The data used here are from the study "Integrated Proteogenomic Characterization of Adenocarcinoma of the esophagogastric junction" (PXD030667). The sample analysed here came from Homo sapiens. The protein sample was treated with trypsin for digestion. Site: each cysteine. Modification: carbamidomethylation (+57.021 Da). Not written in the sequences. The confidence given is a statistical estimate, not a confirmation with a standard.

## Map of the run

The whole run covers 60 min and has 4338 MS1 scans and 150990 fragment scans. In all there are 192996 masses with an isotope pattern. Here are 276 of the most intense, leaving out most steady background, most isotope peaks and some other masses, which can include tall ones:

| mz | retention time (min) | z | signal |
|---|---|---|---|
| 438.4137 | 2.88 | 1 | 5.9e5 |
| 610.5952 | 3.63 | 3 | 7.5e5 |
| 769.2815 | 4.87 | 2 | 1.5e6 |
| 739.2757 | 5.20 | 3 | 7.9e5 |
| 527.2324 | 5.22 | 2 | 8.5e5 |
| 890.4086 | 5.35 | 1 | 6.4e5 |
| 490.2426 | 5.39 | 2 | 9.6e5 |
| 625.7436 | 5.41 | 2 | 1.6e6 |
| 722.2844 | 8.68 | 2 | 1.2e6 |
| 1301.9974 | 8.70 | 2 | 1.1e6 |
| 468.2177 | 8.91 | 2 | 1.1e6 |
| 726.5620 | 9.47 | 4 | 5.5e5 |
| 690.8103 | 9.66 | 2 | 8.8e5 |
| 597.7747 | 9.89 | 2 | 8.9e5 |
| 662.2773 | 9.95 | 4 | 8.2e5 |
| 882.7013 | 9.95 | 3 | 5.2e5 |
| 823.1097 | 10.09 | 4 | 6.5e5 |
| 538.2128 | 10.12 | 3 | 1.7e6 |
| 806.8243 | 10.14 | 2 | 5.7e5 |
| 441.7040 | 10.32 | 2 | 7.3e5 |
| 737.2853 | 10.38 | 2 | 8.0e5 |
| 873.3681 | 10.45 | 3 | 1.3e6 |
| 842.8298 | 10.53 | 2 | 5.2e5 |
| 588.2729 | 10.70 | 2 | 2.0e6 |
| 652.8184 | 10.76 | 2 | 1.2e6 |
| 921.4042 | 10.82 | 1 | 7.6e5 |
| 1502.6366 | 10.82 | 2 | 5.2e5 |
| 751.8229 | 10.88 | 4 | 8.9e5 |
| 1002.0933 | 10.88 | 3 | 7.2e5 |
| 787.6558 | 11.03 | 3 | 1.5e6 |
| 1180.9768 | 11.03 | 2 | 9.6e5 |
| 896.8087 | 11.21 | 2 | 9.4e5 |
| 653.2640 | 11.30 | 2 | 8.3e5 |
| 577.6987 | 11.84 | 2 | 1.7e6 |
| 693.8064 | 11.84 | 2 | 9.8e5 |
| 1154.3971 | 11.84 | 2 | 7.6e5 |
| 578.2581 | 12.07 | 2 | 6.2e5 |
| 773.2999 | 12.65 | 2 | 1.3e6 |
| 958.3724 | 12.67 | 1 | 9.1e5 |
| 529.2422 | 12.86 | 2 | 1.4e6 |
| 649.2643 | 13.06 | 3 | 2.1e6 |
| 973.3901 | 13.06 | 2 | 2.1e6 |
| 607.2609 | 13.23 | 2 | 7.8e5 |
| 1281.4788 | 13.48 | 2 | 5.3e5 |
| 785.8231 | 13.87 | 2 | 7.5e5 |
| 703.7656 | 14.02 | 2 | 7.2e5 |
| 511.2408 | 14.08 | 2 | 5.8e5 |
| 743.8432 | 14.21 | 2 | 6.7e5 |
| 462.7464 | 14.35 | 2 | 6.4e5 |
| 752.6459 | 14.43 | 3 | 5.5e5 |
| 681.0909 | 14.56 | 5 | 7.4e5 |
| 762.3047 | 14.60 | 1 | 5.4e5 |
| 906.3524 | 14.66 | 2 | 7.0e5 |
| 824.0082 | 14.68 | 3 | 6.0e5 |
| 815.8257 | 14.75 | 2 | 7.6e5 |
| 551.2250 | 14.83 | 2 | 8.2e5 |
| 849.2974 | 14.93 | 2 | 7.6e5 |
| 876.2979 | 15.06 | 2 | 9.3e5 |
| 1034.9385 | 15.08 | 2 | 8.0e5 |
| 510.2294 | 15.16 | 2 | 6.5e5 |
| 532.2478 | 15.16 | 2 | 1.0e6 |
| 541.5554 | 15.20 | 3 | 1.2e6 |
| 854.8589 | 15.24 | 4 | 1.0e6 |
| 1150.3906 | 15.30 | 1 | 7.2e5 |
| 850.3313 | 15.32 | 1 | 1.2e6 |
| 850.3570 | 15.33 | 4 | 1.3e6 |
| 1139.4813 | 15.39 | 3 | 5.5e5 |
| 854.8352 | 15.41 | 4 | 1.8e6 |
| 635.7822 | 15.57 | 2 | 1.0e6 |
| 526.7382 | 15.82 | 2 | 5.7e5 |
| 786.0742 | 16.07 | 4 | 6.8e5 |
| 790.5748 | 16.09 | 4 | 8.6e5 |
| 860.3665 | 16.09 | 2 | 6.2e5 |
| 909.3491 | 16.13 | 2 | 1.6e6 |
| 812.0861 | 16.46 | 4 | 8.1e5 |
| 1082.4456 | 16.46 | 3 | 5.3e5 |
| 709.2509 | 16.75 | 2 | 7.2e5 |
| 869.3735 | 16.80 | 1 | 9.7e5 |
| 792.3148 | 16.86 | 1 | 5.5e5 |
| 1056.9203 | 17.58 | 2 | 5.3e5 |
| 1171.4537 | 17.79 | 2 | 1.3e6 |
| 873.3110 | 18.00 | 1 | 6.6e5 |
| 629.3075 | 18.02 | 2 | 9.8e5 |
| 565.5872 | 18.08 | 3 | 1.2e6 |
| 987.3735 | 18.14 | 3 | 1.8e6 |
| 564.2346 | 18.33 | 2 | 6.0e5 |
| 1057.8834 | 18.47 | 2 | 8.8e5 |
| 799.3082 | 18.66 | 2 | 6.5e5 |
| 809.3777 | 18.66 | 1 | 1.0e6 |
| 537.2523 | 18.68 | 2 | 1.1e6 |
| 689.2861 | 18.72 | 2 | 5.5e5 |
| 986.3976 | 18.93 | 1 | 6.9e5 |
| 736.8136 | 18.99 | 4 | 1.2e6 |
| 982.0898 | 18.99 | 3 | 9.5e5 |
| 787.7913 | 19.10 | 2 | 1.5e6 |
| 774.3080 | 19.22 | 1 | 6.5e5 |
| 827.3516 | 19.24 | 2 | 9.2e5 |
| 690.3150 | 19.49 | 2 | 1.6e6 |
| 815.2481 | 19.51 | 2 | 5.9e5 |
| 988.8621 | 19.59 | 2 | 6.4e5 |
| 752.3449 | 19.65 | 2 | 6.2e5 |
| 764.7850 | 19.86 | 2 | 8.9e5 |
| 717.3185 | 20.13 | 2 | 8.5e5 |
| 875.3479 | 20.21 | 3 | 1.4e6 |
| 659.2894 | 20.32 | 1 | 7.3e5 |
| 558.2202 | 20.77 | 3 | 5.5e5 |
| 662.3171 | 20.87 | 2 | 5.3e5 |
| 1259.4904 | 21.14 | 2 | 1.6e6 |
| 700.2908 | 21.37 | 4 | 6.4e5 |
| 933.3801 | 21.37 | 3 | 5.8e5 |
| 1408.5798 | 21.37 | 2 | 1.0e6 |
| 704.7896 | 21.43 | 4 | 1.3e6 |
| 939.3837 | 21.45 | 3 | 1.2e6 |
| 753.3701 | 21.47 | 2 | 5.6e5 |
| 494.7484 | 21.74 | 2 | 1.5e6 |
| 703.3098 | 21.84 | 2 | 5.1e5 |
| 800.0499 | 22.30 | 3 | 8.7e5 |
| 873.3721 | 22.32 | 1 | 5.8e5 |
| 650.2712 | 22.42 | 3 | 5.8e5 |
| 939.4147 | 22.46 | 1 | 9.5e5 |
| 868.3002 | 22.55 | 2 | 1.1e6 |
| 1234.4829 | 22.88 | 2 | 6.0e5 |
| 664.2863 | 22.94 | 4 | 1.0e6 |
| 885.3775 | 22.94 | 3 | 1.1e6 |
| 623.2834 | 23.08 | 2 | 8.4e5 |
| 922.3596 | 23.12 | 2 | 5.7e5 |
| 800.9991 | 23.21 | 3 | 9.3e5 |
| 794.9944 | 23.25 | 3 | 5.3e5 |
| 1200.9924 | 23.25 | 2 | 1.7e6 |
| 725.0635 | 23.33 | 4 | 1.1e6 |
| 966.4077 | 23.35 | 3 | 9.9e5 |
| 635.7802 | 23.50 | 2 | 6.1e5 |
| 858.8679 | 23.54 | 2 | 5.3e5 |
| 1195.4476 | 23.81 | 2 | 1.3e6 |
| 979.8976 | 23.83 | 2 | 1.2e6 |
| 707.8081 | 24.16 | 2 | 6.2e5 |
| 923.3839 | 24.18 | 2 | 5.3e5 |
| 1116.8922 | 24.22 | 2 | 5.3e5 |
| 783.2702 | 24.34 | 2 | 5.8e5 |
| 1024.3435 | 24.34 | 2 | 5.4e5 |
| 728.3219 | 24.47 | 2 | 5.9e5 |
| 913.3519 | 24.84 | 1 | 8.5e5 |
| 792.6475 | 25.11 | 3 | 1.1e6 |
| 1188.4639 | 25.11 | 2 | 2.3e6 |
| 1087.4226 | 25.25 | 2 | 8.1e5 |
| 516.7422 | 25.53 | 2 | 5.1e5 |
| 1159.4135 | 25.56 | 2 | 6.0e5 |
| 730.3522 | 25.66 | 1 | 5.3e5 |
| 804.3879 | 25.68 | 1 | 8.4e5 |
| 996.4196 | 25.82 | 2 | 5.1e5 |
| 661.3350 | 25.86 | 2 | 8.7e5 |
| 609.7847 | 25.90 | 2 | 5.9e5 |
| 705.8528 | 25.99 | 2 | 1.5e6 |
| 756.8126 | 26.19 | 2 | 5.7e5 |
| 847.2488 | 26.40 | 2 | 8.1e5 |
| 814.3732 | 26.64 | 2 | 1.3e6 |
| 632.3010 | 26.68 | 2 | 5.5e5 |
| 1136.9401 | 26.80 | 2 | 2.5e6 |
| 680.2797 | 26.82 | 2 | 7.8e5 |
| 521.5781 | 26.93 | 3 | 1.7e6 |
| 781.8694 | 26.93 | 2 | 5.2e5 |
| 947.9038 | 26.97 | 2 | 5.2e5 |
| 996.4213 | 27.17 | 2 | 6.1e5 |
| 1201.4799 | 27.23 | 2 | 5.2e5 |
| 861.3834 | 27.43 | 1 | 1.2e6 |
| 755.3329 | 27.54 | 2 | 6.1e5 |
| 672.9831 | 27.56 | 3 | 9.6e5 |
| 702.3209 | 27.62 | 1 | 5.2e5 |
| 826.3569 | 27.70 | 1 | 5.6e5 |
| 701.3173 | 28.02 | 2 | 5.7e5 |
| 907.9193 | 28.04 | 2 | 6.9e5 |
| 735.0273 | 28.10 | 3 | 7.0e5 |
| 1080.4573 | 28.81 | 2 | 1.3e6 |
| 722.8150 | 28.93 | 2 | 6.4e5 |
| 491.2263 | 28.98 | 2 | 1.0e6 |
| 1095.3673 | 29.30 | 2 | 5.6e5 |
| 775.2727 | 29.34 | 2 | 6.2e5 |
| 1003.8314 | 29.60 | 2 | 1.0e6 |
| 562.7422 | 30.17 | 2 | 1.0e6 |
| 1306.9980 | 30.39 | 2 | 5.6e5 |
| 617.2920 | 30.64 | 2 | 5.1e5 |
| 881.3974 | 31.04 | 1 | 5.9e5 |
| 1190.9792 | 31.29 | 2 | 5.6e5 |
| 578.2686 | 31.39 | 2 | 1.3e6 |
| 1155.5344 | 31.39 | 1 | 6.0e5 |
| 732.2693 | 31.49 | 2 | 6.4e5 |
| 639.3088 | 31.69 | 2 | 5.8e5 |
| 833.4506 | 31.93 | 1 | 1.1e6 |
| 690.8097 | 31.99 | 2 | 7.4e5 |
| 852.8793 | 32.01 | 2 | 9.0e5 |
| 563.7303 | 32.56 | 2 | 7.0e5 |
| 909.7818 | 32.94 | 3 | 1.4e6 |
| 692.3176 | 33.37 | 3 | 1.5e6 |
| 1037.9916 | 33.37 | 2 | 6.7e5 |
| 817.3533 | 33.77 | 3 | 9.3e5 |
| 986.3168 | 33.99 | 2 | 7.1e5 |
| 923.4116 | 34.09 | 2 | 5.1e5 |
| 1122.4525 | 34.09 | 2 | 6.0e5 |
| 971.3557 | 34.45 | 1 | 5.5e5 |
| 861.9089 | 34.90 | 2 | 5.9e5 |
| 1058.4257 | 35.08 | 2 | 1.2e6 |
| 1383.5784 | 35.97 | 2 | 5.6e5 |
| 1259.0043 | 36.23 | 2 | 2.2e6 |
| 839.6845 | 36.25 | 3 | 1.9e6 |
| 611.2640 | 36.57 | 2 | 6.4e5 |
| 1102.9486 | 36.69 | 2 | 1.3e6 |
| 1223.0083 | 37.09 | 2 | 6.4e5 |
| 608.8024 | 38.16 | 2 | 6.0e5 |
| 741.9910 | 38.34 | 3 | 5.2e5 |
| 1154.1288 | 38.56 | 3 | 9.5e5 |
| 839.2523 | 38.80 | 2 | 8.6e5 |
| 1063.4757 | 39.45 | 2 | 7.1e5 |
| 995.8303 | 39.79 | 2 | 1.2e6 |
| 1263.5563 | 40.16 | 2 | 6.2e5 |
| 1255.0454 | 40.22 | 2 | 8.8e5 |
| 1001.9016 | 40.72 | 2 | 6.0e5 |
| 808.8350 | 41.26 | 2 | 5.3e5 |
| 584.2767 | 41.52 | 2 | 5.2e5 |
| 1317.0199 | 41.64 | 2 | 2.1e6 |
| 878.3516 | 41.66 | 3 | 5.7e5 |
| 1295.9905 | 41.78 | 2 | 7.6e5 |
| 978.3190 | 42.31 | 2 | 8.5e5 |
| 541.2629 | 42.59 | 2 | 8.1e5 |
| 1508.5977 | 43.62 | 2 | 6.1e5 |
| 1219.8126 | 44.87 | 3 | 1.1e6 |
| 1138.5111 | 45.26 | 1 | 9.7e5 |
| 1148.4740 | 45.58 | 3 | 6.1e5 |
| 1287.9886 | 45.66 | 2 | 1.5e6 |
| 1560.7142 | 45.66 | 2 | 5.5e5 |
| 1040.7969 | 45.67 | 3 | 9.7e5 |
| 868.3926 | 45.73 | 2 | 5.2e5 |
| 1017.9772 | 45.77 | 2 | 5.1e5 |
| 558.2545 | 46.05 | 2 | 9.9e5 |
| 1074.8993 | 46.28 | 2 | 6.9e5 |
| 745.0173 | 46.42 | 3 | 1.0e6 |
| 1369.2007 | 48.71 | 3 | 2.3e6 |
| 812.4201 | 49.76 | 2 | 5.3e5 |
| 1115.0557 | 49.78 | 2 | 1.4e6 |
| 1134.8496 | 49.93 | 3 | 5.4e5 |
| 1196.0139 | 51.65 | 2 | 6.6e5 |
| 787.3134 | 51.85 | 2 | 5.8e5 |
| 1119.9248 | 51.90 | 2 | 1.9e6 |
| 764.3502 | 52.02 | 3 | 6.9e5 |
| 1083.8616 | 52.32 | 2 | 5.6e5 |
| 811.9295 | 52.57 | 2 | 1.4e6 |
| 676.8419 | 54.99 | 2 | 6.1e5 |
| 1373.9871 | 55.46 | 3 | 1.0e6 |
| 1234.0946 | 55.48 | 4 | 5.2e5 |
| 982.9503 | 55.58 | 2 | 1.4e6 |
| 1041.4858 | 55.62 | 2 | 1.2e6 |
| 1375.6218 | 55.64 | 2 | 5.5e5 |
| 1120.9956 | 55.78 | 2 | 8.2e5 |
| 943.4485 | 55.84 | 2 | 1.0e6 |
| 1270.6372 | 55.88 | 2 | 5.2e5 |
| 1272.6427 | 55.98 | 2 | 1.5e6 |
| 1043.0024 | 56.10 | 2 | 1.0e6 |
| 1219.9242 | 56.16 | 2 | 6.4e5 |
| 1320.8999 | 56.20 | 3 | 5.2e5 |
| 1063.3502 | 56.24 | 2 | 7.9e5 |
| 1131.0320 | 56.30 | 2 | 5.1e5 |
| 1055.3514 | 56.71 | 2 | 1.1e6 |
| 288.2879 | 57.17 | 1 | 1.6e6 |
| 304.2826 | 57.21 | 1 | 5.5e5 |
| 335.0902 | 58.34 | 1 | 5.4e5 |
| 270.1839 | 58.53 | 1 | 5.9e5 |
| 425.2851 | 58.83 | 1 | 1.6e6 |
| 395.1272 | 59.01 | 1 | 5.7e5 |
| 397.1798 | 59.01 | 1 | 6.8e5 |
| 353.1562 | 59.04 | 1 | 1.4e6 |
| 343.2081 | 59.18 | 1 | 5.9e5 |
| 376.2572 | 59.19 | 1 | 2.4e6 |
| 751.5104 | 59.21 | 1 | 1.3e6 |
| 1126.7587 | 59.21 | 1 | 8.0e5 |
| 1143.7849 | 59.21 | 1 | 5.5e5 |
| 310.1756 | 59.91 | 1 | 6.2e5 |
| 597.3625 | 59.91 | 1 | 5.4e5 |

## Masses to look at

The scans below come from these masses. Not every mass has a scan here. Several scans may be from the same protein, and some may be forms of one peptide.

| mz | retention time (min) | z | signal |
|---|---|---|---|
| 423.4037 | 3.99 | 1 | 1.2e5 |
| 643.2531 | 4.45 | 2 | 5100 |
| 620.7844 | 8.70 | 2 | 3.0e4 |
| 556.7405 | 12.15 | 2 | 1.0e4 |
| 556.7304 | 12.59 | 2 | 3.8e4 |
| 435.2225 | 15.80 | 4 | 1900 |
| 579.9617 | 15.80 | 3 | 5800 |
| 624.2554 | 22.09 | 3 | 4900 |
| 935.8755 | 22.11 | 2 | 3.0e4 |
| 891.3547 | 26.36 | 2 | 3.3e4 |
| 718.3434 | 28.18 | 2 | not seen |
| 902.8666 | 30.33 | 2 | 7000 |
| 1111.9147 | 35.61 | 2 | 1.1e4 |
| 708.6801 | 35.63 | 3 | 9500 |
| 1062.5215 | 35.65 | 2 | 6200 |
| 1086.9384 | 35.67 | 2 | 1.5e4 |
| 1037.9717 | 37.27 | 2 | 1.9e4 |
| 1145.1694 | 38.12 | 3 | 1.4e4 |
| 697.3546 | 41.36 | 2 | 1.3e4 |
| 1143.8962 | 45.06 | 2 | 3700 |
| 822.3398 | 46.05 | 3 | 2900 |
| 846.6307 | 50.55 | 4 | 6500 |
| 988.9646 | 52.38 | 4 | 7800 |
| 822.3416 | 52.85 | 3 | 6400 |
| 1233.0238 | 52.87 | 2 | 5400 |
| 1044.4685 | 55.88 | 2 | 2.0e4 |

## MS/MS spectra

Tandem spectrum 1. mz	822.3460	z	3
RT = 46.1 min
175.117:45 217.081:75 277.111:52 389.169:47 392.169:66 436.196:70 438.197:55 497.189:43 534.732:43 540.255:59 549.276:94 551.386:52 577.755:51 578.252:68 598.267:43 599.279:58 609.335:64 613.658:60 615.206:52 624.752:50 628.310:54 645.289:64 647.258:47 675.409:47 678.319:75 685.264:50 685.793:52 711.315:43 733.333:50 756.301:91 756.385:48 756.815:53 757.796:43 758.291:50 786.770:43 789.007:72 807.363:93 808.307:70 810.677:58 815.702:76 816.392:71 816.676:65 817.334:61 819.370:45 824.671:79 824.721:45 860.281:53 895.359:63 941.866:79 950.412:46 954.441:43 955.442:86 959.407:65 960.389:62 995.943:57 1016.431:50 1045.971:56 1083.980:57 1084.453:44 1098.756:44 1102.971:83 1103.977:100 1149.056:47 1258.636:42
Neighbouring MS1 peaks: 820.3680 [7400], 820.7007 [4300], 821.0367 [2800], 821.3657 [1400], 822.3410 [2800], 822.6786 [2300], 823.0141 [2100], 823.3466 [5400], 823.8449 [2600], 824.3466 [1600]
Proposed peptide: EMDTART[Phospho]PLSEAEFEEIM[Oxidation]NR [medium, 70%] / EMDTARTPLS[Phospho]EAEFEEIM[Oxidation]NR [very low, 15%] / EMDT[Phospho]ARTPLSEAEFEEIM[Oxidation]NR [very low, 15%]
From: Cleavage and polyadenylation specificity factor subunit 6 (CPSF6, Q16630)
Peak identities (top candidate): 175.117 = y1; 436.196 = y3; 549.276 = y4; 577.755 = y9^2+; 578.252 = y9^2+ 13C; 647.258 = b11-H2O^2+; 678.319 = y5; 685.793 = y11^2+; 733.333 = y12-H2O^2+; 756.301 = b13^2+; 807.363 = y6; 816.676 = prec-NH3^3+; 950.412 = y15-H2O^2+; 959.407 = y15^2+; 1102.971 = y18^2+

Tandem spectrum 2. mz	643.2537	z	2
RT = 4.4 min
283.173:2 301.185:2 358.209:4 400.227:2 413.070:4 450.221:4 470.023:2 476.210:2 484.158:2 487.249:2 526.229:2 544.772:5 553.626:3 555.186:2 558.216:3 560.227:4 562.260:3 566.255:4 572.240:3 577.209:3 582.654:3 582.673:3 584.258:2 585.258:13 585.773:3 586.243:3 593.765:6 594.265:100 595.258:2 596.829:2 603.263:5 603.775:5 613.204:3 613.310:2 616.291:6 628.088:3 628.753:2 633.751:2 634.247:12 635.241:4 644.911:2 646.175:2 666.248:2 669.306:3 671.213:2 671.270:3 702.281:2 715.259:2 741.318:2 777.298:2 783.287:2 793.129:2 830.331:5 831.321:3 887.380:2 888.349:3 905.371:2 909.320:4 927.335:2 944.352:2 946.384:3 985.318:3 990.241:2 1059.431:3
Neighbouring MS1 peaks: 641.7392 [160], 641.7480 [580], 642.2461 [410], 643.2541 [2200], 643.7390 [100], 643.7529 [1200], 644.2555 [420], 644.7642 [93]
Proposed peptide: RGS[Phospho]SSDEEGGPK [low, 60%] / RGSSS[Phospho]DEEGGPK [very low, 20%] / RGSS[Phospho]SDEEGGPK [very low, 15%]
From: A-kinase anchor protein 12 (AKAP12, Q02952)
Peak identities (top candidate): 283.173 = y3-H2O; 301.185 = y3; 358.209 = y4; 484.158 = b9-H2O^2+; 487.249 = y5; 555.186 = b5; 572.240 = b6-H3PO4; 594.265 = prec-H3PO4^2+; 616.291 = y6; 634.247 = prec-H2O^2+; 830.331 = b8-H3PO4; 887.380 = y9-H2O; 888.349 = y9-NH3; 905.371 = y9; 944.352 = b10-H3PO4; 985.318 = b9

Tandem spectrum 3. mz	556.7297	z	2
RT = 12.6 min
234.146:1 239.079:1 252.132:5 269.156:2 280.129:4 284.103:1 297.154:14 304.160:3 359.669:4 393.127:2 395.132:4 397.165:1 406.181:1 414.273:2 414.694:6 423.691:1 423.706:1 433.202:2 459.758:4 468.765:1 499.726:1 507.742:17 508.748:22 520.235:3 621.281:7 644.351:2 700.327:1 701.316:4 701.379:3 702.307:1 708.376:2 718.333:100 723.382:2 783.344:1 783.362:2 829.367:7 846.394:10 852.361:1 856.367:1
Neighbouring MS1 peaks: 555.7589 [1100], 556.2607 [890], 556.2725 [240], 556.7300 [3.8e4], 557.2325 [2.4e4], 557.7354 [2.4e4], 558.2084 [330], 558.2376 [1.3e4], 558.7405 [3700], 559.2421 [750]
Proposed peptide: S[Phospho]VQPTSEER [high, 99%]
From: Septin-9 (SEPTIN9, Q9UHD8)
Peak identities: 239.079 = a2; 297.154 = b3-H3PO4; 304.160 = y2; 359.669 = y6^2+; 395.132 = b3; 414.694 = y7-H2O^2+; 423.706 = y7^2+; 433.202 = y3; 507.742 = prec-H3PO4^2+; 520.235 = y4; 621.281 = y5; 700.327 = y6-H2O; 701.316 = y6-NH3; 718.333 = y6; 829.367 = y7-NH3; 846.394 = y7

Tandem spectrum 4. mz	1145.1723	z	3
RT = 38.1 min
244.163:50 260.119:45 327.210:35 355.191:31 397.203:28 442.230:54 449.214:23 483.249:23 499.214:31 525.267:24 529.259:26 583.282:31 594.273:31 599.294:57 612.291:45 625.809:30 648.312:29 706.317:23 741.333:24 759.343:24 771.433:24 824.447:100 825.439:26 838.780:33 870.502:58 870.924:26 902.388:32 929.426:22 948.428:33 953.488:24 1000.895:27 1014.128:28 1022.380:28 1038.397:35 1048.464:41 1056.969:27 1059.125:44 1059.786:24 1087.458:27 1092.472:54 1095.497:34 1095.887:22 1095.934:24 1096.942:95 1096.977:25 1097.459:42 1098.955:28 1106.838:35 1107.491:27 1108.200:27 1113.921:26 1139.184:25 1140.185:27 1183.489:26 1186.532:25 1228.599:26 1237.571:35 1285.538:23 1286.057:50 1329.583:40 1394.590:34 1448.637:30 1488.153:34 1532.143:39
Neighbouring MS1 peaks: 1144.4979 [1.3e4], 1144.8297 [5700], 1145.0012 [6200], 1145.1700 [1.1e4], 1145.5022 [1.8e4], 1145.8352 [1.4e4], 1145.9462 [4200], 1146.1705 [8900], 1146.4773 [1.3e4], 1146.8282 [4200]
Proposed peptide: SATLSSTESTASEMQEEMKGS[Phospho]VEEPKPEEPK [medium, 70%] / SATLSSTESTAS[Phospho]EMQEEMKGSVEEPKPEEPK [very low, 10%] / none of these [very low, 20%]
From: A-kinase anchor protein 12 (AKAP12, Q02952), if the peptide is right
Peak identities (top candidate): 244.163 = y2; 260.119 = b3; 355.191 = b4-H2O; 442.230 = b5-H2O; 529.259 = b6-H2O; 599.294 = y5; 625.809 = y11-H3PO4^2+; 648.312 = b7; 759.343 = b8-H2O; 824.447 = y7; 953.488 = y8; 1092.472 = y29^3+; 1285.538 = y22^2+

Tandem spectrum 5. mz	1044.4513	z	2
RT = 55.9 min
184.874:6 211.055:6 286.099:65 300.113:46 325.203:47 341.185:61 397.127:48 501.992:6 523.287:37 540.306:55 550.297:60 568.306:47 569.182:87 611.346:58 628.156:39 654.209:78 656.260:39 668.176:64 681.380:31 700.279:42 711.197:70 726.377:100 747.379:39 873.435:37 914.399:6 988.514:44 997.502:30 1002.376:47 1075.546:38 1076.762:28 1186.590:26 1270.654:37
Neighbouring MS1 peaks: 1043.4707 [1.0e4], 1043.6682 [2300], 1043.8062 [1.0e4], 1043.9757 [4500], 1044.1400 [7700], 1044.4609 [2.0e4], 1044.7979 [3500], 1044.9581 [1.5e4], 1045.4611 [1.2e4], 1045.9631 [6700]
Proposed peptide: no confident match

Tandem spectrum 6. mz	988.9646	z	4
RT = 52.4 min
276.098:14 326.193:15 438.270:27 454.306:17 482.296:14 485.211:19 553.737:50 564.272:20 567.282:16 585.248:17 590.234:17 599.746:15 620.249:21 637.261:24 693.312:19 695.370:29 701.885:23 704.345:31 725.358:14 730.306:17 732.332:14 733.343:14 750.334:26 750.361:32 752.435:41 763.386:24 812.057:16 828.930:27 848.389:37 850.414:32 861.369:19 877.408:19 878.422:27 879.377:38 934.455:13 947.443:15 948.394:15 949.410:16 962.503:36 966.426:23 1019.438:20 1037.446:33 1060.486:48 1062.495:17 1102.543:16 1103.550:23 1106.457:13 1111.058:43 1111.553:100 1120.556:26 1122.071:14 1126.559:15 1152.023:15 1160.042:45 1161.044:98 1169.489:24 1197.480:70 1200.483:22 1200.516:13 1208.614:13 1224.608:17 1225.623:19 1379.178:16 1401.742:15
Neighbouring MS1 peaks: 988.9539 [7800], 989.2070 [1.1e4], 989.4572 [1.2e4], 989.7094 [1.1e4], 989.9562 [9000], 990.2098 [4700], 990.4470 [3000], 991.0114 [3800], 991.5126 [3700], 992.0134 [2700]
Proposed peptide: EGPTDHLESACPLNLPLQNNHTAADMYLSPVRS[Phospho]PK [fairly high, 85%] / EGPTDHLESACPLNLPLQNNHTAADMYLS[Phospho]PVRSPK [very low, 5%]
From: Retinoblastoma-associated protein (RB1, P06400)
Peak identities (top candidate): 438.270 = internal PLNL; 564.272 = internal PTDHL; 567.282 = internal PLQNN; 590.234 = b11-H2O^2+; 637.261 = b6; 693.312 = internal PTDHLE; 704.345 = internal PLQNNH; 732.332 = b7-H2O; 750.334 = b7; 752.435 = y7-H3PO4; 763.386 = y6; 850.414 = y7; 861.369 = b8-H2O; 879.377 = b8; 948.394 = b9-H2O; 1019.438 = b10-H2O; 1037.446 = b10; 1111.058 = y20-H3PO4^2+; 1111.553 = y20-H3PO4^2+ 13C; 1126.559 = y9; 1160.042 = y20^2+; 1161.044 = b21-NH3^2+; 1169.489 = a11; 1197.480 = b11; 1224.608 = y22-H3PO4^2+

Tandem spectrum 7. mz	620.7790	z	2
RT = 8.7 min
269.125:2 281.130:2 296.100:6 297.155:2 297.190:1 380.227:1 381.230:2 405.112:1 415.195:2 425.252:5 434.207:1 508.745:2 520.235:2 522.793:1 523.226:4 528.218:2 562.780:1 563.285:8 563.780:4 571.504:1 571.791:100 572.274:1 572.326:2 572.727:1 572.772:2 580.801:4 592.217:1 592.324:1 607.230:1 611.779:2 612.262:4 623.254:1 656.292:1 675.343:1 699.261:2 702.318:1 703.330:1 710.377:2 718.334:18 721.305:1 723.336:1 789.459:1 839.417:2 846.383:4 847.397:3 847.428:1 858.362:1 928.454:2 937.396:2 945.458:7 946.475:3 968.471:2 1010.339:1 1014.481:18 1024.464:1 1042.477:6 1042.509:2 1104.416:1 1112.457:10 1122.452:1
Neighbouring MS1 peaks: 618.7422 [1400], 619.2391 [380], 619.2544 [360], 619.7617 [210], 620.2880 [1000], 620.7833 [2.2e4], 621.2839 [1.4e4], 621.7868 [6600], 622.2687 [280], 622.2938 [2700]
Relative to scan 3, this peptide measures about 128.10 Da heavier. The peaks in common include scan 3's y4, y6 and y7. Moved by the same mass: that scan's b3 to 523.226 (b4 here).
Proposed peptide: KS[Phospho]VQPTSEER [high, 99%]
From: Septin-9 (SEPTIN9, Q9UHD8)
Peak identities: 296.100 = b2; 297.190 = b3-H3PO4; 415.195 = y3-H2O; 425.252 = b4-H3PO4; 520.235 = y4; 523.226 = b4; 571.791 = prec-H3PO4^2+; 611.779 = prec-H2O^2+; 612.262 = prec-NH3^2+; 710.377 = b7-H3PO4; 718.334 = y6; 839.417 = b8-H3PO4; 846.383 = y7; 937.396 = b8; 945.458 = y8; 968.471 = b9-H3PO4; 1014.481 = y9-H3PO4; 1112.457 = y9

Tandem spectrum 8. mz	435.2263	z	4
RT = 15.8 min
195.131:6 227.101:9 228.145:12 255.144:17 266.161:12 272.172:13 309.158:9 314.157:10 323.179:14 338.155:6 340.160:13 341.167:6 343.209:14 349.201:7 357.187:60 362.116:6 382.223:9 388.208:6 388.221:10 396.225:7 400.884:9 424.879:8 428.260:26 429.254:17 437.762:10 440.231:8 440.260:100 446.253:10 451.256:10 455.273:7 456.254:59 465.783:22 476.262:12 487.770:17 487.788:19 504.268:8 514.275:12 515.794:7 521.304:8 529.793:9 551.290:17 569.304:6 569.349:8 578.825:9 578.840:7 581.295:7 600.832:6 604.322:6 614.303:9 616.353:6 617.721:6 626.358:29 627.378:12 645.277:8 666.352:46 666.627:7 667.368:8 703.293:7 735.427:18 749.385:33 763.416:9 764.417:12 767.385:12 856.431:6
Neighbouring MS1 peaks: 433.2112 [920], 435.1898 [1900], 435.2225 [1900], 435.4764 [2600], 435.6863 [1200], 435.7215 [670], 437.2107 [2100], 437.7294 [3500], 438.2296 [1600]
Proposed peptide: RAEVLGHKT[Phospho]PEPAPR [high, 99%]
From: Septin-9 (SEPTIN9, Q9UHD8)
Peak identities: 227.101 = internal PE; 228.145 = b2; 255.144 = b7^3+; 266.161 = internal HK; 272.172 = y2; 323.179 = internal GHK; 340.160 = b3-NH3; 343.209 = y3; 357.187 = b3; 428.260 = a4; 440.260 = y4; 456.254 = b4; 487.788 = b9-H3PO4^2+; 551.290 = y5-H2O; 569.304 = y5; 569.349 = b5; 600.832 = b11-H3PO4^2+; 626.358 = b6; 666.352 = y6; 735.427 = a7; 749.385 = y7-H3PO4; 763.416 = b7

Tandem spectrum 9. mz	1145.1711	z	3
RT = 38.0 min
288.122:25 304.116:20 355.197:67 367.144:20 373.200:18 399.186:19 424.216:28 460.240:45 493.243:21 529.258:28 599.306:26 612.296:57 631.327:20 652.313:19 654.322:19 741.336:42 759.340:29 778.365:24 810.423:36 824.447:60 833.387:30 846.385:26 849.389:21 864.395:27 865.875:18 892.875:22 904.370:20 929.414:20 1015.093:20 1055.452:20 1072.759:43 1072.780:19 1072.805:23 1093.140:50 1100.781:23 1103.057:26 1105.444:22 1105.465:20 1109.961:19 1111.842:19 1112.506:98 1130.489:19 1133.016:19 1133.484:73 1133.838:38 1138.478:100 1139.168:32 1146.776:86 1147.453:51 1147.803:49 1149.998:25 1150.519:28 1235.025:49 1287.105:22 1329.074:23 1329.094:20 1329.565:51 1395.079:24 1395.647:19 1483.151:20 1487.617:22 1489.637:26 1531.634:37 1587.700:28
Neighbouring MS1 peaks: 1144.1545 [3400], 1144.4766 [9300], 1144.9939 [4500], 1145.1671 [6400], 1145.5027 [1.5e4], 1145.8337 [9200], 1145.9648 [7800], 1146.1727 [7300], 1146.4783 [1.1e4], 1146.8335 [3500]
Proposed peptide: SATLSSTESTASEMQEEMKGS[Phospho]VEEPKPEEPK [medium, 80%] / SATLSSTESTAS[Phospho]EMQEEMKGSVEEPKPEEPK [very low, 10%]
From: A-kinase anchor protein 12 (AKAP12, Q02952)
Peak identities (top candidate): 355.197 = b4-H2O; 460.240 = b5; 529.258 = b6-H2O; 599.306 = y5; 654.322 = y12-H3PO4^2+; 759.340 = b8-H2O; 824.447 = y7; 846.385 = b9-H2O; 864.395 = b9; 1112.506 = prec-H3PO4^3+; 1139.168 = prec-H2O^3+; 1150.519 = y20-H3PO4^2+; 1235.025 = y21^2+; 1329.074 = y23^2+; 1329.565 = y23^2+ 13C; 1487.617 = y26^2+; 1587.700 = y28^2+

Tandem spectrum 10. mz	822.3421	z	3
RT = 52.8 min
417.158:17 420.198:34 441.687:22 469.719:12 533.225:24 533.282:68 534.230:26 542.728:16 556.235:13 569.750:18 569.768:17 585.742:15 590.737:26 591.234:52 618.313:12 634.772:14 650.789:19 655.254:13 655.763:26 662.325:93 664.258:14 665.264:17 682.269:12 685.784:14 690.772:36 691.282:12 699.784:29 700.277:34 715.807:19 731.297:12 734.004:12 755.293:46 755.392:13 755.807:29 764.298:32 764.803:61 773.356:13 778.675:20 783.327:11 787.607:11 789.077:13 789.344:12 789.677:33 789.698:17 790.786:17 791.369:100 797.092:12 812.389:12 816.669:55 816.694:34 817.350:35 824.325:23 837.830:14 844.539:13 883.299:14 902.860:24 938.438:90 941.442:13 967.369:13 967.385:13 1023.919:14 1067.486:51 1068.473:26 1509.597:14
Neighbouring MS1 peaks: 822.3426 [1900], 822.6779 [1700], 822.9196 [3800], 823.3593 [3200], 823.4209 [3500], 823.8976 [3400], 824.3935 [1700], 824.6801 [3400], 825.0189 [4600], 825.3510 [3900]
Proposed peptide: EM[Oxidation]DT[Phospho]ARTPLSEAEFEEIMNR [low, 40%] / EM[Oxidation]DTART[Phospho]PLSEAEFEEIMNR [low, 40%] / EM[Oxidation]DTARTPLS[Phospho]EAEFEEIMNR [very low, 5%]
From: Cleavage and polyadenylation specificity factor subunit 6 (CPSF6, Q16630)
Peak identities (top candidate): 417.158 = internal SEAE; 420.198 = y3; 469.719 = y7^2+; 533.282 = y4; 556.235 = b9^2+; 569.768 = y9^2+; 590.737 = b10-H2O^2+; 591.234 = b10-NH3^2+; 650.789 = b12-H3PO4^2+; 655.254 = b11-H2O^2+; 655.763 = b11-NH3^2+; 662.325 = y5; 664.258 = b11^2+; 690.772 = b12-H2O^2+; 691.282 = b12-NH3^2+; 699.784 = b12^2+; 755.293 = b13-H2O^2+; 755.807 = b13-NH3^2+; 764.298 = b13^2+; 773.356 = y6-H2O; 789.698 = prec-H3PO4^3+; 791.369 = y6; 816.669 = prec-NH3^3+; 837.830 = b14^2+; 883.299 = b7-H2O; 938.438 = y7; 1067.486 = y8; 1509.597 = b13-H2O

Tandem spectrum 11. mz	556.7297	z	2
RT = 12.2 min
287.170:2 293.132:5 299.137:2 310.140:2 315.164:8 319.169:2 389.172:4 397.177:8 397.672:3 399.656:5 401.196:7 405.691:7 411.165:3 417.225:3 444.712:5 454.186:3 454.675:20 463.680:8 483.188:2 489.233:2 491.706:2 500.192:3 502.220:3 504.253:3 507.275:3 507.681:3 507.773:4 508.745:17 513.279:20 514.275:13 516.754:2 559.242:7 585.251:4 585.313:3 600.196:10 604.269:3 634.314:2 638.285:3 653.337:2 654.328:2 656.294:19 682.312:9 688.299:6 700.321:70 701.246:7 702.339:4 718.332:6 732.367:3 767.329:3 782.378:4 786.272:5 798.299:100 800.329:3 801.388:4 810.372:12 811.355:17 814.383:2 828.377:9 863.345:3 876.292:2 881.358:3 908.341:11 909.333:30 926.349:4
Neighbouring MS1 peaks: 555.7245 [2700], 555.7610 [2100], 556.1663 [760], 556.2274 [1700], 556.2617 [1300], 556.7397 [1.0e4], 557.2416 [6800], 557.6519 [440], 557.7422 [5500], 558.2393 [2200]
Proposed peptide: SVQPTS[Phospho]EER [fairly high, 95%]
From: Septin-9 (SEPTIN9, Q9UHD8)
Peak identities: 287.170 = a3; 315.164 = b3; 399.656 = y6^2+; 454.675 = y7-H2O^2+; 463.680 = y7^2+; 502.220 = y4-H3PO4; 600.196 = y4; 700.321 = y6-H3PO4; 701.246 = y5; 798.299 = y6; 828.377 = y7-H3PO4; 908.341 = y7-H2O; 909.333 = y7-NH3; 926.349 = y7

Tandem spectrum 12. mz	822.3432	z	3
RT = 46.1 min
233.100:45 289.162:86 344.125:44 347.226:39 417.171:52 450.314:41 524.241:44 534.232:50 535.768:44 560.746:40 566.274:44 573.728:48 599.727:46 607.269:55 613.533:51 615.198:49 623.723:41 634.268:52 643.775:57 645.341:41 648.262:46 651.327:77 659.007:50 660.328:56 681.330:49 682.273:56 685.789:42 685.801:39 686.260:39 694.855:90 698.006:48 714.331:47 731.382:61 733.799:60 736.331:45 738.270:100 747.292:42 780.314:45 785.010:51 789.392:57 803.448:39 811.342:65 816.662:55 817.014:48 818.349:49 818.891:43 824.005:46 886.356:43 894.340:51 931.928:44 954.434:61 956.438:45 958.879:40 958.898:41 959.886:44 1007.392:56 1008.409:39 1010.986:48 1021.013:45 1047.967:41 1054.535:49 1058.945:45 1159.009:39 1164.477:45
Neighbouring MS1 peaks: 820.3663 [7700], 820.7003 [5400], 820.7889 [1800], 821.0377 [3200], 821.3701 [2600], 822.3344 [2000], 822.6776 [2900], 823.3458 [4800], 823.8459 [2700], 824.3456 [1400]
Proposed peptide: EMDTART[Phospho]PLSEAEFEEIM[Oxidation]NR [low, 60%] / EMDT[Phospho]ARTPLSEAEFEEIM[Oxidation]NR [very low, 25%] / none of these [very low, 15%]
From: Cleavage and polyadenylation specificity factor subunit 6 (CPSF6, Q16630)
Peak identities (top candidate): 289.162 = y2; 607.269 = b11-H3PO4^2+; 685.801 = y11^2+; 747.292 = b13-H2O^2+; 816.662 = prec-NH3^3+; 954.434 = y7; 958.879 = b16^2+; 1164.477 = b10-H2O

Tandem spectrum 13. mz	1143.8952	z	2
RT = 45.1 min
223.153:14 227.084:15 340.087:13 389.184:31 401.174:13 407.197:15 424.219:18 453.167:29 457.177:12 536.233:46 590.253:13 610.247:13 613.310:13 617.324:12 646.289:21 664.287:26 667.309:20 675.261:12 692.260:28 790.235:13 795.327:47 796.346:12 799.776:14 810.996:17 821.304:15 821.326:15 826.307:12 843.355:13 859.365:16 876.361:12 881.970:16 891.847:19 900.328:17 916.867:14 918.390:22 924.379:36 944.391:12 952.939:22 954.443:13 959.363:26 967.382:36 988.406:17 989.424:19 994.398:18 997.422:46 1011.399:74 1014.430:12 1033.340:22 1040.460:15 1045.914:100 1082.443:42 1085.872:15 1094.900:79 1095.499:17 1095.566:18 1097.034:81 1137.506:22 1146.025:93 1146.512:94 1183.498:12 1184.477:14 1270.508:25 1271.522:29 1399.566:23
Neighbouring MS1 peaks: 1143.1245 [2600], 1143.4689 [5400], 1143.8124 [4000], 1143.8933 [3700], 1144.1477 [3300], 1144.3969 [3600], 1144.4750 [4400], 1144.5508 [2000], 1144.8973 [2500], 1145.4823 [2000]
Proposed peptide: S[Phospho]ATLS[Phospho]S[Phospho]TESTASEMQEEMK [low, 55%] / SAT[Phospho]LS[Phospho]S[Phospho]TESTASEMQEEMK [very low, 15%] / S[Phospho]ATLS[Phospho]ST[Phospho]ESTASEMQEEMK [very low, 10%] / none of these [very low, 20%]
From: A-kinase anchor protein 12 (AKAP12, Q02952)
Peak identities (top candidate): 340.087 = b3; 389.184 = y3-H2O; 407.197 = y3; 453.167 = b4; 536.233 = y4; 646.289 = y5-H2O; 664.287 = y5; 790.235 = b7-H3PO4; 795.327 = y6; 924.379 = y7; 994.398 = y8-NH3; 1011.399 = y8; 1082.443 = y9; 1094.900 = prec-H3PO4^2+; 1183.498 = y10; 1270.508 = y11; 1271.522 = y11 13C; 1399.566 = y12

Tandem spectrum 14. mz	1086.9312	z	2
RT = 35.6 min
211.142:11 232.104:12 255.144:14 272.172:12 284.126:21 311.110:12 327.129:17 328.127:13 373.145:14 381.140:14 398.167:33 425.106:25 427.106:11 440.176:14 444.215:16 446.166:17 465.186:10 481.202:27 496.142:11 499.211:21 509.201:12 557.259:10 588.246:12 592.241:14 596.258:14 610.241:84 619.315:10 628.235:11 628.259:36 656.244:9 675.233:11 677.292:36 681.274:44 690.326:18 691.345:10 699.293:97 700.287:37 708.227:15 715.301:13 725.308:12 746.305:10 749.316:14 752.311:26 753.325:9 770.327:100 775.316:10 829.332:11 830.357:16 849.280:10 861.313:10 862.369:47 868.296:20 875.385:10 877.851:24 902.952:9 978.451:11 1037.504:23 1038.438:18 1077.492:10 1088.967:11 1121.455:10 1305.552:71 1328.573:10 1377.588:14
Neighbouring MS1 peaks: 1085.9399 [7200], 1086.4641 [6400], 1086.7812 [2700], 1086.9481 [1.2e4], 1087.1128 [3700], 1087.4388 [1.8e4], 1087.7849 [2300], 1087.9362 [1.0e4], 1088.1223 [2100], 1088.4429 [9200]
Proposed peptide: S[Phospho]QEATEAAPSCVGDMADTPR [high, 99%]
From: Septin-9 (SEPTIN9, Q9UHD8)
Peak identities: 255.144 = y2-NH3; 272.172 = y2; 327.129 = b3-H3PO4; 398.167 = b4-H3PO4; 425.106 = b3; 496.142 = b4; 499.211 = b5-H3PO4; 628.259 = b6-H3PO4; 690.326 = y6; 699.293 = b7-H3PO4; 708.227 = b6-H2O; 715.301 = y14-H2O^2+; 770.327 = b8-H3PO4; 830.357 = y16-H2O^2+; 862.369 = y8; 868.296 = b8; 1121.455 = y10; 1305.552 = y12

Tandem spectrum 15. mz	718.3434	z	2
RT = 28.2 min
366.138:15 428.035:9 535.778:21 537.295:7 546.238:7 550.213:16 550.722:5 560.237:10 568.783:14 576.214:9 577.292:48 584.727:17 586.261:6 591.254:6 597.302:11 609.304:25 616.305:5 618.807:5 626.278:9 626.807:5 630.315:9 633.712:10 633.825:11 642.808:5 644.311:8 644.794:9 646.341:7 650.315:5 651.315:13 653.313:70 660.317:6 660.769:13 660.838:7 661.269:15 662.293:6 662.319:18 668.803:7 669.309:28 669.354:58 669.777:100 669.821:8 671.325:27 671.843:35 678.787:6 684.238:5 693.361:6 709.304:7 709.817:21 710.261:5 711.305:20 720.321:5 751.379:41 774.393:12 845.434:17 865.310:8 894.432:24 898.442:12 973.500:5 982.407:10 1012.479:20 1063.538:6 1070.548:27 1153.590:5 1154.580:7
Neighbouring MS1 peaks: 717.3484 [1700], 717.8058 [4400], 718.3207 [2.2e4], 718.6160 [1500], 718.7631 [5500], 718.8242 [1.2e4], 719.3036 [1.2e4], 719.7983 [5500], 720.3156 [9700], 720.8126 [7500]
Proposed peptide: AIT[Phospho]PQAQEELQK [high, 99%]
From: A-kinase anchor protein 12 (AKAP12, Q02952)
Peak identities: 366.138 = b3; 535.778 = y9^2+; 577.292 = y10-H3PO4^2+; 591.254 = b5; 626.278 = y10^2+; 646.341 = y5; 662.293 = b6; 669.354 = prec-H3PO4^2+; 774.393 = y6; 845.434 = y7; 973.500 = y8; 1063.538 = b10-H3PO4; 1070.548 = y9; 1153.590 = y10-H3PO4

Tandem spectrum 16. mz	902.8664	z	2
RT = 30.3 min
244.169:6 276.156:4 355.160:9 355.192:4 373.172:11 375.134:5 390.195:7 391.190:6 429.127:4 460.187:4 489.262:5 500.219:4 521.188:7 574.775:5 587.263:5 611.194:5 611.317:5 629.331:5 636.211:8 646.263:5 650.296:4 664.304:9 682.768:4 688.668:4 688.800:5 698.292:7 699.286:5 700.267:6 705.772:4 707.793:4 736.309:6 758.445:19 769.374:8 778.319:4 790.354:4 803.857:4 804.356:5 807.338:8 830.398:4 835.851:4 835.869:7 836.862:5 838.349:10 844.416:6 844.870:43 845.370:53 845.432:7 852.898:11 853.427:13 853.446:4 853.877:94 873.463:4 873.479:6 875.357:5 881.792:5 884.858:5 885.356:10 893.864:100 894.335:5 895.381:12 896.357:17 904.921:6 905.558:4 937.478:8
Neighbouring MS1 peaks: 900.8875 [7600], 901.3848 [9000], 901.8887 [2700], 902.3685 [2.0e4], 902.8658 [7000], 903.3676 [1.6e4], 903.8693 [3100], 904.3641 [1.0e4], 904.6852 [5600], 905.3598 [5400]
Proposed peptide: EFDEDS[Phospho]EDRLVNEK [high, 99%]
From: Septin-9 (SEPTIN9, Q9UHD8)
Peak identities: 276.156 = y2; 373.172 = y3-NH3; 390.195 = y3; 489.262 = y4; 521.188 = b4; 636.211 = b5; 698.292 = y11-H2O^2+; 758.445 = y6; 838.349 = y13^2+; 853.877 = prec-H3PO4^2+; 873.479 = y7; 893.864 = prec-H2O^2+

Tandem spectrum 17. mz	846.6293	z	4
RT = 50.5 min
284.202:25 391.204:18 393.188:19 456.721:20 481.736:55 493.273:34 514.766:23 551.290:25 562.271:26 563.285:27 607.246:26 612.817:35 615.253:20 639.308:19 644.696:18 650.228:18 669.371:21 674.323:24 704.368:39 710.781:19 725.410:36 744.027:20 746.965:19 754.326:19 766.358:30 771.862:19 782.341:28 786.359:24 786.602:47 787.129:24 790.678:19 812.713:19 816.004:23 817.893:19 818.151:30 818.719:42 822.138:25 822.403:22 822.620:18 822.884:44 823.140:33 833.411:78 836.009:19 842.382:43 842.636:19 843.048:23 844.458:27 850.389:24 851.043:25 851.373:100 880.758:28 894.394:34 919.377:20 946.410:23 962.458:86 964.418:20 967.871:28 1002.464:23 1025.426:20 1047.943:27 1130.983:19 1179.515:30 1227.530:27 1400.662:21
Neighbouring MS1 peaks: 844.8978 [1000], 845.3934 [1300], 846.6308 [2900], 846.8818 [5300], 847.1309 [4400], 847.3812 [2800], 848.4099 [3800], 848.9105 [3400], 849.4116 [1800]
Proposed peptide: LEHLGPGEPPPVLLLQDDRHSTS[Phospho]SS[Phospho]EQER [very low, 15%] / LEHLGPGEPPPVLLLQDDRHSTSS[Phospho]S[Phospho]EQER [very low, 10%] / LEHLGPGEPPPVLLLQDDRHSTS[Phospho]S[Phospho]SEQER [very low, 10%] / LEHLGPGEPPPVLLLQDDRHS[Phospho]TSSS[Phospho]EQER [very low, 5%] / none of these [low, 60%]
From: Tyrosine-protein kinase Fes/Fps (FES, P07332), if the peptide is right
Peak identities (top candidate): 493.273 = b4; 704.368 = b7; 725.410 = b14^2+; 822.138 = prec-H3PO4^4+; 833.411 = b8; 842.382 = prec-NH3^4+; 842.636 = prec-NH3^4+ 13C; 851.043 = y21^3+; 964.418 = y25^3+; 967.871 = y15^2+; 1227.530 = y20^2+

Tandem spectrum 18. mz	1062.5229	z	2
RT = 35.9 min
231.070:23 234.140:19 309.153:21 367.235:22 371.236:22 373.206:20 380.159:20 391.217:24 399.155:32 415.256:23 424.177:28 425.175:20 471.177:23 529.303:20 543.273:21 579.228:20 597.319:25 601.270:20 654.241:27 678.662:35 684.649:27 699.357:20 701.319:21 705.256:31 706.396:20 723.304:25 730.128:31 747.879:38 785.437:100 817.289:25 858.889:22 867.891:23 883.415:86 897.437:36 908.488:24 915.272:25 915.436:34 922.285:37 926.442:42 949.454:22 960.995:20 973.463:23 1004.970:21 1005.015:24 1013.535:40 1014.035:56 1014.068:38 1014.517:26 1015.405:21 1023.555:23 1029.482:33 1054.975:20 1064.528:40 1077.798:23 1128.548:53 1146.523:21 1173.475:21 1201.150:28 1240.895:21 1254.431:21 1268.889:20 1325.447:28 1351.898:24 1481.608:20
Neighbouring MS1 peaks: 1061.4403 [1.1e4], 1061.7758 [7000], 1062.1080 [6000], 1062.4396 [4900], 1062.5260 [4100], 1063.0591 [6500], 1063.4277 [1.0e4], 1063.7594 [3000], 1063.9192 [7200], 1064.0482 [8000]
Proposed peptide: KSNLDEEVNVIPPHT[Phospho]PVR [fairly high, 90%]
From: Retinoblastoma-associated protein (RB1, P06400)
Peak identities: 371.236 = y3; 785.437 = y7-H3PO4; 883.415 = y7; 915.436 = b8; 1013.535 = prec-H3PO4^2+; 1014.035 = prec-H3PO4^2+ 13C; 1029.482 = b9; 1128.548 = b10

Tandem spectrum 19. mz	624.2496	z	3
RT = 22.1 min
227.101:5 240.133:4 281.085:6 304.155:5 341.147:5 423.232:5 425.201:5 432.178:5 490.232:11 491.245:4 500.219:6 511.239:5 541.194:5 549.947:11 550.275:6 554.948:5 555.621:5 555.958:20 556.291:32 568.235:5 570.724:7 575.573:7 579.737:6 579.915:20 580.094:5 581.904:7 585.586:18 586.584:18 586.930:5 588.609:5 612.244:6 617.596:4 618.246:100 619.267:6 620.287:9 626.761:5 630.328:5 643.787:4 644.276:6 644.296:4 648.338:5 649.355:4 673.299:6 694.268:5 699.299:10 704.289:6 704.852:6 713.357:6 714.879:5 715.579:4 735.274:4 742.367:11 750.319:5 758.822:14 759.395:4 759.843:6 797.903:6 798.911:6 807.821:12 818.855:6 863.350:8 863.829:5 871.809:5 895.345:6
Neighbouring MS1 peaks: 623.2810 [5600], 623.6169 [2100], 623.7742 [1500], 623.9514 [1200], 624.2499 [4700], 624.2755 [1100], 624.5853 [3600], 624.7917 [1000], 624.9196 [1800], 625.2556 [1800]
Proposed peptide: QQTEKPES[Phospho]EDEWER [fairly high, 90%]
From: Pre-mRNA-splicing factor ATP-dependent RNA helicase DHX16 (DHX16, O60231)
Peak identities: 341.147 = b3-NH3; 432.178 = y6^2+; 490.232 = y3; 579.737 = y9-H3PO4^2+; 618.246 = prec-H2O^3+; 643.787 = y10-H3PO4^2+; 758.822 = y12-H3PO4^2+; 807.821 = y12^2+; 863.350 = y6

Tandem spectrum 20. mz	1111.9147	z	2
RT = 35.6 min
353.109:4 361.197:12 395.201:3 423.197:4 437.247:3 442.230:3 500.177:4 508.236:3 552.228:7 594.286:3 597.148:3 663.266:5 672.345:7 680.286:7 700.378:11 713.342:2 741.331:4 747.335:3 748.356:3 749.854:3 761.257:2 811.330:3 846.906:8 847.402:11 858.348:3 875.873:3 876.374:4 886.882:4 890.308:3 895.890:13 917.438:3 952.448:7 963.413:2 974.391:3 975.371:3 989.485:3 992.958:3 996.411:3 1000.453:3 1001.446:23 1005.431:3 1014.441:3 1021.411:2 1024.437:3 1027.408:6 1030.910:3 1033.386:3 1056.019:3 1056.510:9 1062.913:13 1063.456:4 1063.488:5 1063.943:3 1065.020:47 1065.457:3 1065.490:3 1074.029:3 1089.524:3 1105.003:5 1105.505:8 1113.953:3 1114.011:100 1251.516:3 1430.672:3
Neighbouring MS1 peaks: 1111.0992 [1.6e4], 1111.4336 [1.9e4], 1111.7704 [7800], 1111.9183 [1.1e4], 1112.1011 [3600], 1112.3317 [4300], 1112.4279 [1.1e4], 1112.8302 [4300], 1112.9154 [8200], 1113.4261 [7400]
Proposed peptide: S[Phospho]ATLSSTES[Phospho]TASEMQEEM[Oxidation]K [very low, 15%] / SATLS[Phospho]STES[Phospho]TASEMQEEM[Oxidation]K [very low, 10%] / S[Phospho]ATLSSTEST[Phospho]ASEMQEEM[Oxidation]K [very low, 10%] / SATLS[Phospho]STEST[Phospho]ASEMQEEM[Oxidation]K [very low, 5%] / none of these [low, 60%]
From: A-kinase anchor protein 12 (AKAP12, Q02952), if the peptide is right
Peak identities (top candidate): 423.197 = y3; 442.230 = b5-H3PO4; 552.228 = y4; 663.266 = y5-NH3; 680.286 = y5; 747.335 = y6-CH4SO; 811.330 = y6; 876.374 = y7-CH4SO; 1027.408 = y8; 1062.913 = prec-H3PO4^2+

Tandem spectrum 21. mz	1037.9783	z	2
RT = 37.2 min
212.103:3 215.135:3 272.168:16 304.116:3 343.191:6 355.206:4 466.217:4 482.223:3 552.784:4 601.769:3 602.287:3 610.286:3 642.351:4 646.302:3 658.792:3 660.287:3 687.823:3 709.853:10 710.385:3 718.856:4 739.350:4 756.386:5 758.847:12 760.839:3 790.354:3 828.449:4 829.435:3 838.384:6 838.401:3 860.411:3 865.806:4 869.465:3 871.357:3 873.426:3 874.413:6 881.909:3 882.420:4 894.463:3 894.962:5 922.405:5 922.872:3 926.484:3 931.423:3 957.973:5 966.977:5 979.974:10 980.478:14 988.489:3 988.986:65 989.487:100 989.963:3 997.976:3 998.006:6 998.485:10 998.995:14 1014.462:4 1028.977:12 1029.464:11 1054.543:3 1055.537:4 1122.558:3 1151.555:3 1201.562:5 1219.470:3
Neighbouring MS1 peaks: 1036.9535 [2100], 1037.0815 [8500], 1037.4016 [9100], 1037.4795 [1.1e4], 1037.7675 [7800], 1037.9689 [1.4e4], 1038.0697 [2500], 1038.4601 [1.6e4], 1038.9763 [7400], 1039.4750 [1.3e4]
Proposed peptide: TLQTDSIDSFETQRT[Phospho]PR [fairly high, 95%]
From: Retinoblastoma-associated protein (RB1, P06400)
Peak identities: 215.135 = b2; 272.168 = y2; 343.191 = b3; 355.206 = y3-H3PO4; 646.302 = b6; 658.792 = y10^2+; 709.853 = y12-H3PO4^2+; 758.847 = y12^2+; 838.401 = y6; 869.465 = y7-H3PO4; 874.413 = b8; 881.909 = y15-H3PO4^2+; 922.405 = y15-NH3^2+; 988.986 = prec-H3PO4^2+; 989.487 = prec-H3PO4^2+ 13C; 1028.977 = prec-H2O^2+; 1029.464 = prec-NH3^2+

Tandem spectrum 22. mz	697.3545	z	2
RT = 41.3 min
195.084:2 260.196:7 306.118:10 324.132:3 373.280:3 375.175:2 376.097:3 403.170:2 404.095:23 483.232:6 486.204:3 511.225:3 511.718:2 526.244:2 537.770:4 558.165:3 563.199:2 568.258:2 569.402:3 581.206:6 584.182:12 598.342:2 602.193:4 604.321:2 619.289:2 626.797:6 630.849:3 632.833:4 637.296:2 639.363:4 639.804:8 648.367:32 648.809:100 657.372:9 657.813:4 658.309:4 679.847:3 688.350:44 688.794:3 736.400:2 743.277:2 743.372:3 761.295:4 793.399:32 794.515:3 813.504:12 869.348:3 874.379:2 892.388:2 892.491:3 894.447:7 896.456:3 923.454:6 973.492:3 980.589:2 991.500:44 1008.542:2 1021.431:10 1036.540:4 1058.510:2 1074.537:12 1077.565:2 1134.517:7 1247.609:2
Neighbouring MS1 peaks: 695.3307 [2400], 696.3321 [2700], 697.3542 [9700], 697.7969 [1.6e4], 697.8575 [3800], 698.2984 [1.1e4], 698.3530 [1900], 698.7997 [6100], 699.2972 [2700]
Proposed peptide: EGGRT[Phospho]PTLEILK [high, 99%]
From: Tyrosine-protein kinase Fes/Fps (FES, P07332)
Peak identities: 260.196 = y2; 373.280 = y3; 483.232 = b5-H3PO4; 511.225 = b9^2+; 563.199 = b5-H2O; 581.206 = b5; 604.321 = y10^2+; 632.833 = y11^2+; 648.367 = prec-H3PO4^2+; 688.350 = prec-H2O^2+; 761.295 = b7-H2O; 813.504 = y7; 874.379 = b8-H2O; 892.388 = b8; 923.454 = b9-H3PO4; 1021.431 = b9; 1036.540 = b10-H3PO4; 1134.517 = b10; 1247.609 = b11

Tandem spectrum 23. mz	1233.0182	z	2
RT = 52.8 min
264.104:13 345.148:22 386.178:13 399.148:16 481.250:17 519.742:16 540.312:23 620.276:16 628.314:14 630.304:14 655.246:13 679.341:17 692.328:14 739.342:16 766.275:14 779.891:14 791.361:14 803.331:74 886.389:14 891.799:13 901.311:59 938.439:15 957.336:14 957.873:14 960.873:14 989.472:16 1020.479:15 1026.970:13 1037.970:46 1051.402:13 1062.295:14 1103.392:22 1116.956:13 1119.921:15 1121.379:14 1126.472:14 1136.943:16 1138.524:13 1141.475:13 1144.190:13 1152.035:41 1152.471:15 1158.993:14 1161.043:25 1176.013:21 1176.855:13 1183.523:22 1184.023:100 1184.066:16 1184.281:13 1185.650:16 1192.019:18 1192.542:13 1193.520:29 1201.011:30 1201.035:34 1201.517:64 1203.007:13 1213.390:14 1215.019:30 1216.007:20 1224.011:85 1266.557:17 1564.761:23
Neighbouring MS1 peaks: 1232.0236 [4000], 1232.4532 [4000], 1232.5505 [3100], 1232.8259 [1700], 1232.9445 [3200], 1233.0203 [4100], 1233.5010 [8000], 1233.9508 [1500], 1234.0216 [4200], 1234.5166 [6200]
Proposed peptide: EM[Oxidation]DTART[Phospho]PLSEAEFEEIMNR [low, 45%] / EM[Oxidation]DT[Phospho]ARTPLSEAEFEEIMNR [very low, 10%] / none of these [low, 45%]
From: Cleavage and polyadenylation specificity factor subunit 6 (CPSF6, Q16630), if the peptide is right
Peak identities (top candidate): 791.361 = y6; 803.331 = b7-H3PO4; 901.311 = b7; 938.439 = y7; 957.873 = b16-H2O^2+; 1136.943 = b19-H2O^2+; 1138.524 = y9; 1184.023 = prec-H3PO4^2+; 1224.011 = prec-H2O^2+; 1564.761 = y13

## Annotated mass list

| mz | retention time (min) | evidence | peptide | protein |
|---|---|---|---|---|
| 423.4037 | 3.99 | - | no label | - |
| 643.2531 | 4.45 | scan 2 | RGS[Phospho]SSDEEGGPK (site uncertain) | AKAP12 |
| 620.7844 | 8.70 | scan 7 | KS[Phospho]VQPTSEER | SEPTIN9 |
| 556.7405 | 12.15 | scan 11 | SVQPTS[Phospho]EER | SEPTIN9 |
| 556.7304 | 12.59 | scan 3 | S[Phospho]VQPTSEER | SEPTIN9 |
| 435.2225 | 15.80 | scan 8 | RAEVLGHKT[Phospho]PEPAPR | SEPTIN9 |
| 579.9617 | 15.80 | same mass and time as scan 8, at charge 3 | RAEVLGHKT[Phospho]PEPAPR | SEPTIN9 |
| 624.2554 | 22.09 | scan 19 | QQTEKPES[Phospho]EDEWER | DHX16 |
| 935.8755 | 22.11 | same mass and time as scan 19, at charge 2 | QQTEKPES[Phospho]EDEWER | DHX16 |
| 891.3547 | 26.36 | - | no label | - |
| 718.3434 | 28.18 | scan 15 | AIT[Phospho]PQAQEELQK | AKAP12 |
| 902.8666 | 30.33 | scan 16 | EFDEDS[Phospho]EDRLVNEK | SEPTIN9 |
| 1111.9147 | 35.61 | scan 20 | S[Phospho]ATLSSTES[Phospho]TASEMQEEM[Oxidation]K (only a guess) | AKAP12, if the peptide is right |
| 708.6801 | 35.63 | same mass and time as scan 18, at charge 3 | KSNLDEEVNVIPPHT[Phospho]PVR | RB1 |
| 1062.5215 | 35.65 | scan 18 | KSNLDEEVNVIPPHT[Phospho]PVR | RB1 |
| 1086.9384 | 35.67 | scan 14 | S[Phospho]QEATEAAPSCVGDMADTPR | SEPTIN9 |
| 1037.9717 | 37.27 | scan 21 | TLQTDSIDSFETQRT[Phospho]PR | RB1 |
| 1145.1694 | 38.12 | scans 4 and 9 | SATLSSTESTASEMQEEMKGS[Phospho]VEEPKPEEPK (site uncertain) | AKAP12 |
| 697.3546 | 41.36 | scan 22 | EGGRT[Phospho]PTLEILK | FES |
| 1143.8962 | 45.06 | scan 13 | S[Phospho]ATLS[Phospho]S[Phospho]TESTASEMQEEMK (site uncertain) | AKAP12 |
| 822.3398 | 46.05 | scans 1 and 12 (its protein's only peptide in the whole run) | EMDTART[Phospho]PLSEAEFEEIM[Oxidation]NR (site uncertain) | CPSF6 (rests on one peptide) |
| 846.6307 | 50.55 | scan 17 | LEHLGPGEPPPVLLLQDDRHSTS[Phospho]SS[Phospho]EQER (only a guess) | FES, if the peptide is right |
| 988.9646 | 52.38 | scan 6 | EGPTDHLESACPLNLPLQNNHTAADMYLSPVRS[Phospho]PK (site uncertain) | RB1 |
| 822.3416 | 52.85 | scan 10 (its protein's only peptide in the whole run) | EM[Oxidation]DT[Phospho]ARTPLSEAEFEEIMNR (site uncertain) | CPSF6 (rests on one peptide) |
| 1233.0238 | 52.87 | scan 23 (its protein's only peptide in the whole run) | EM[Oxidation]DTART[Phospho]PLSEAEFEEIMNR (only a guess) | CPSF6, if the peptide is right (rests on one peptide) |
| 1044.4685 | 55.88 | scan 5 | no label | - |

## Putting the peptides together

- Scans 2, 9, 13 and 15: 4 peptides of A-kinase anchor protein 12 (AKAP12, Q02952). These scans cover residues 640-670, 694-705 and 1758-1769 of its 1782 residues. Scans 4 and 20 may belong here too.
- Scans 3, 7, 8, 11, 14 and 16: 5 peptides of Septin-9 (SEPTIN9, Q9UHD8). These scans cover residues 134-148, 238-257, 326-335 and 477-490 of its 586 residues.
- Scans 6, 18 and 21: 3 peptides of Retinoblastoma-associated protein (RB1, P06400). These scans cover residues 342-376 and 580-614 of its 928 residues.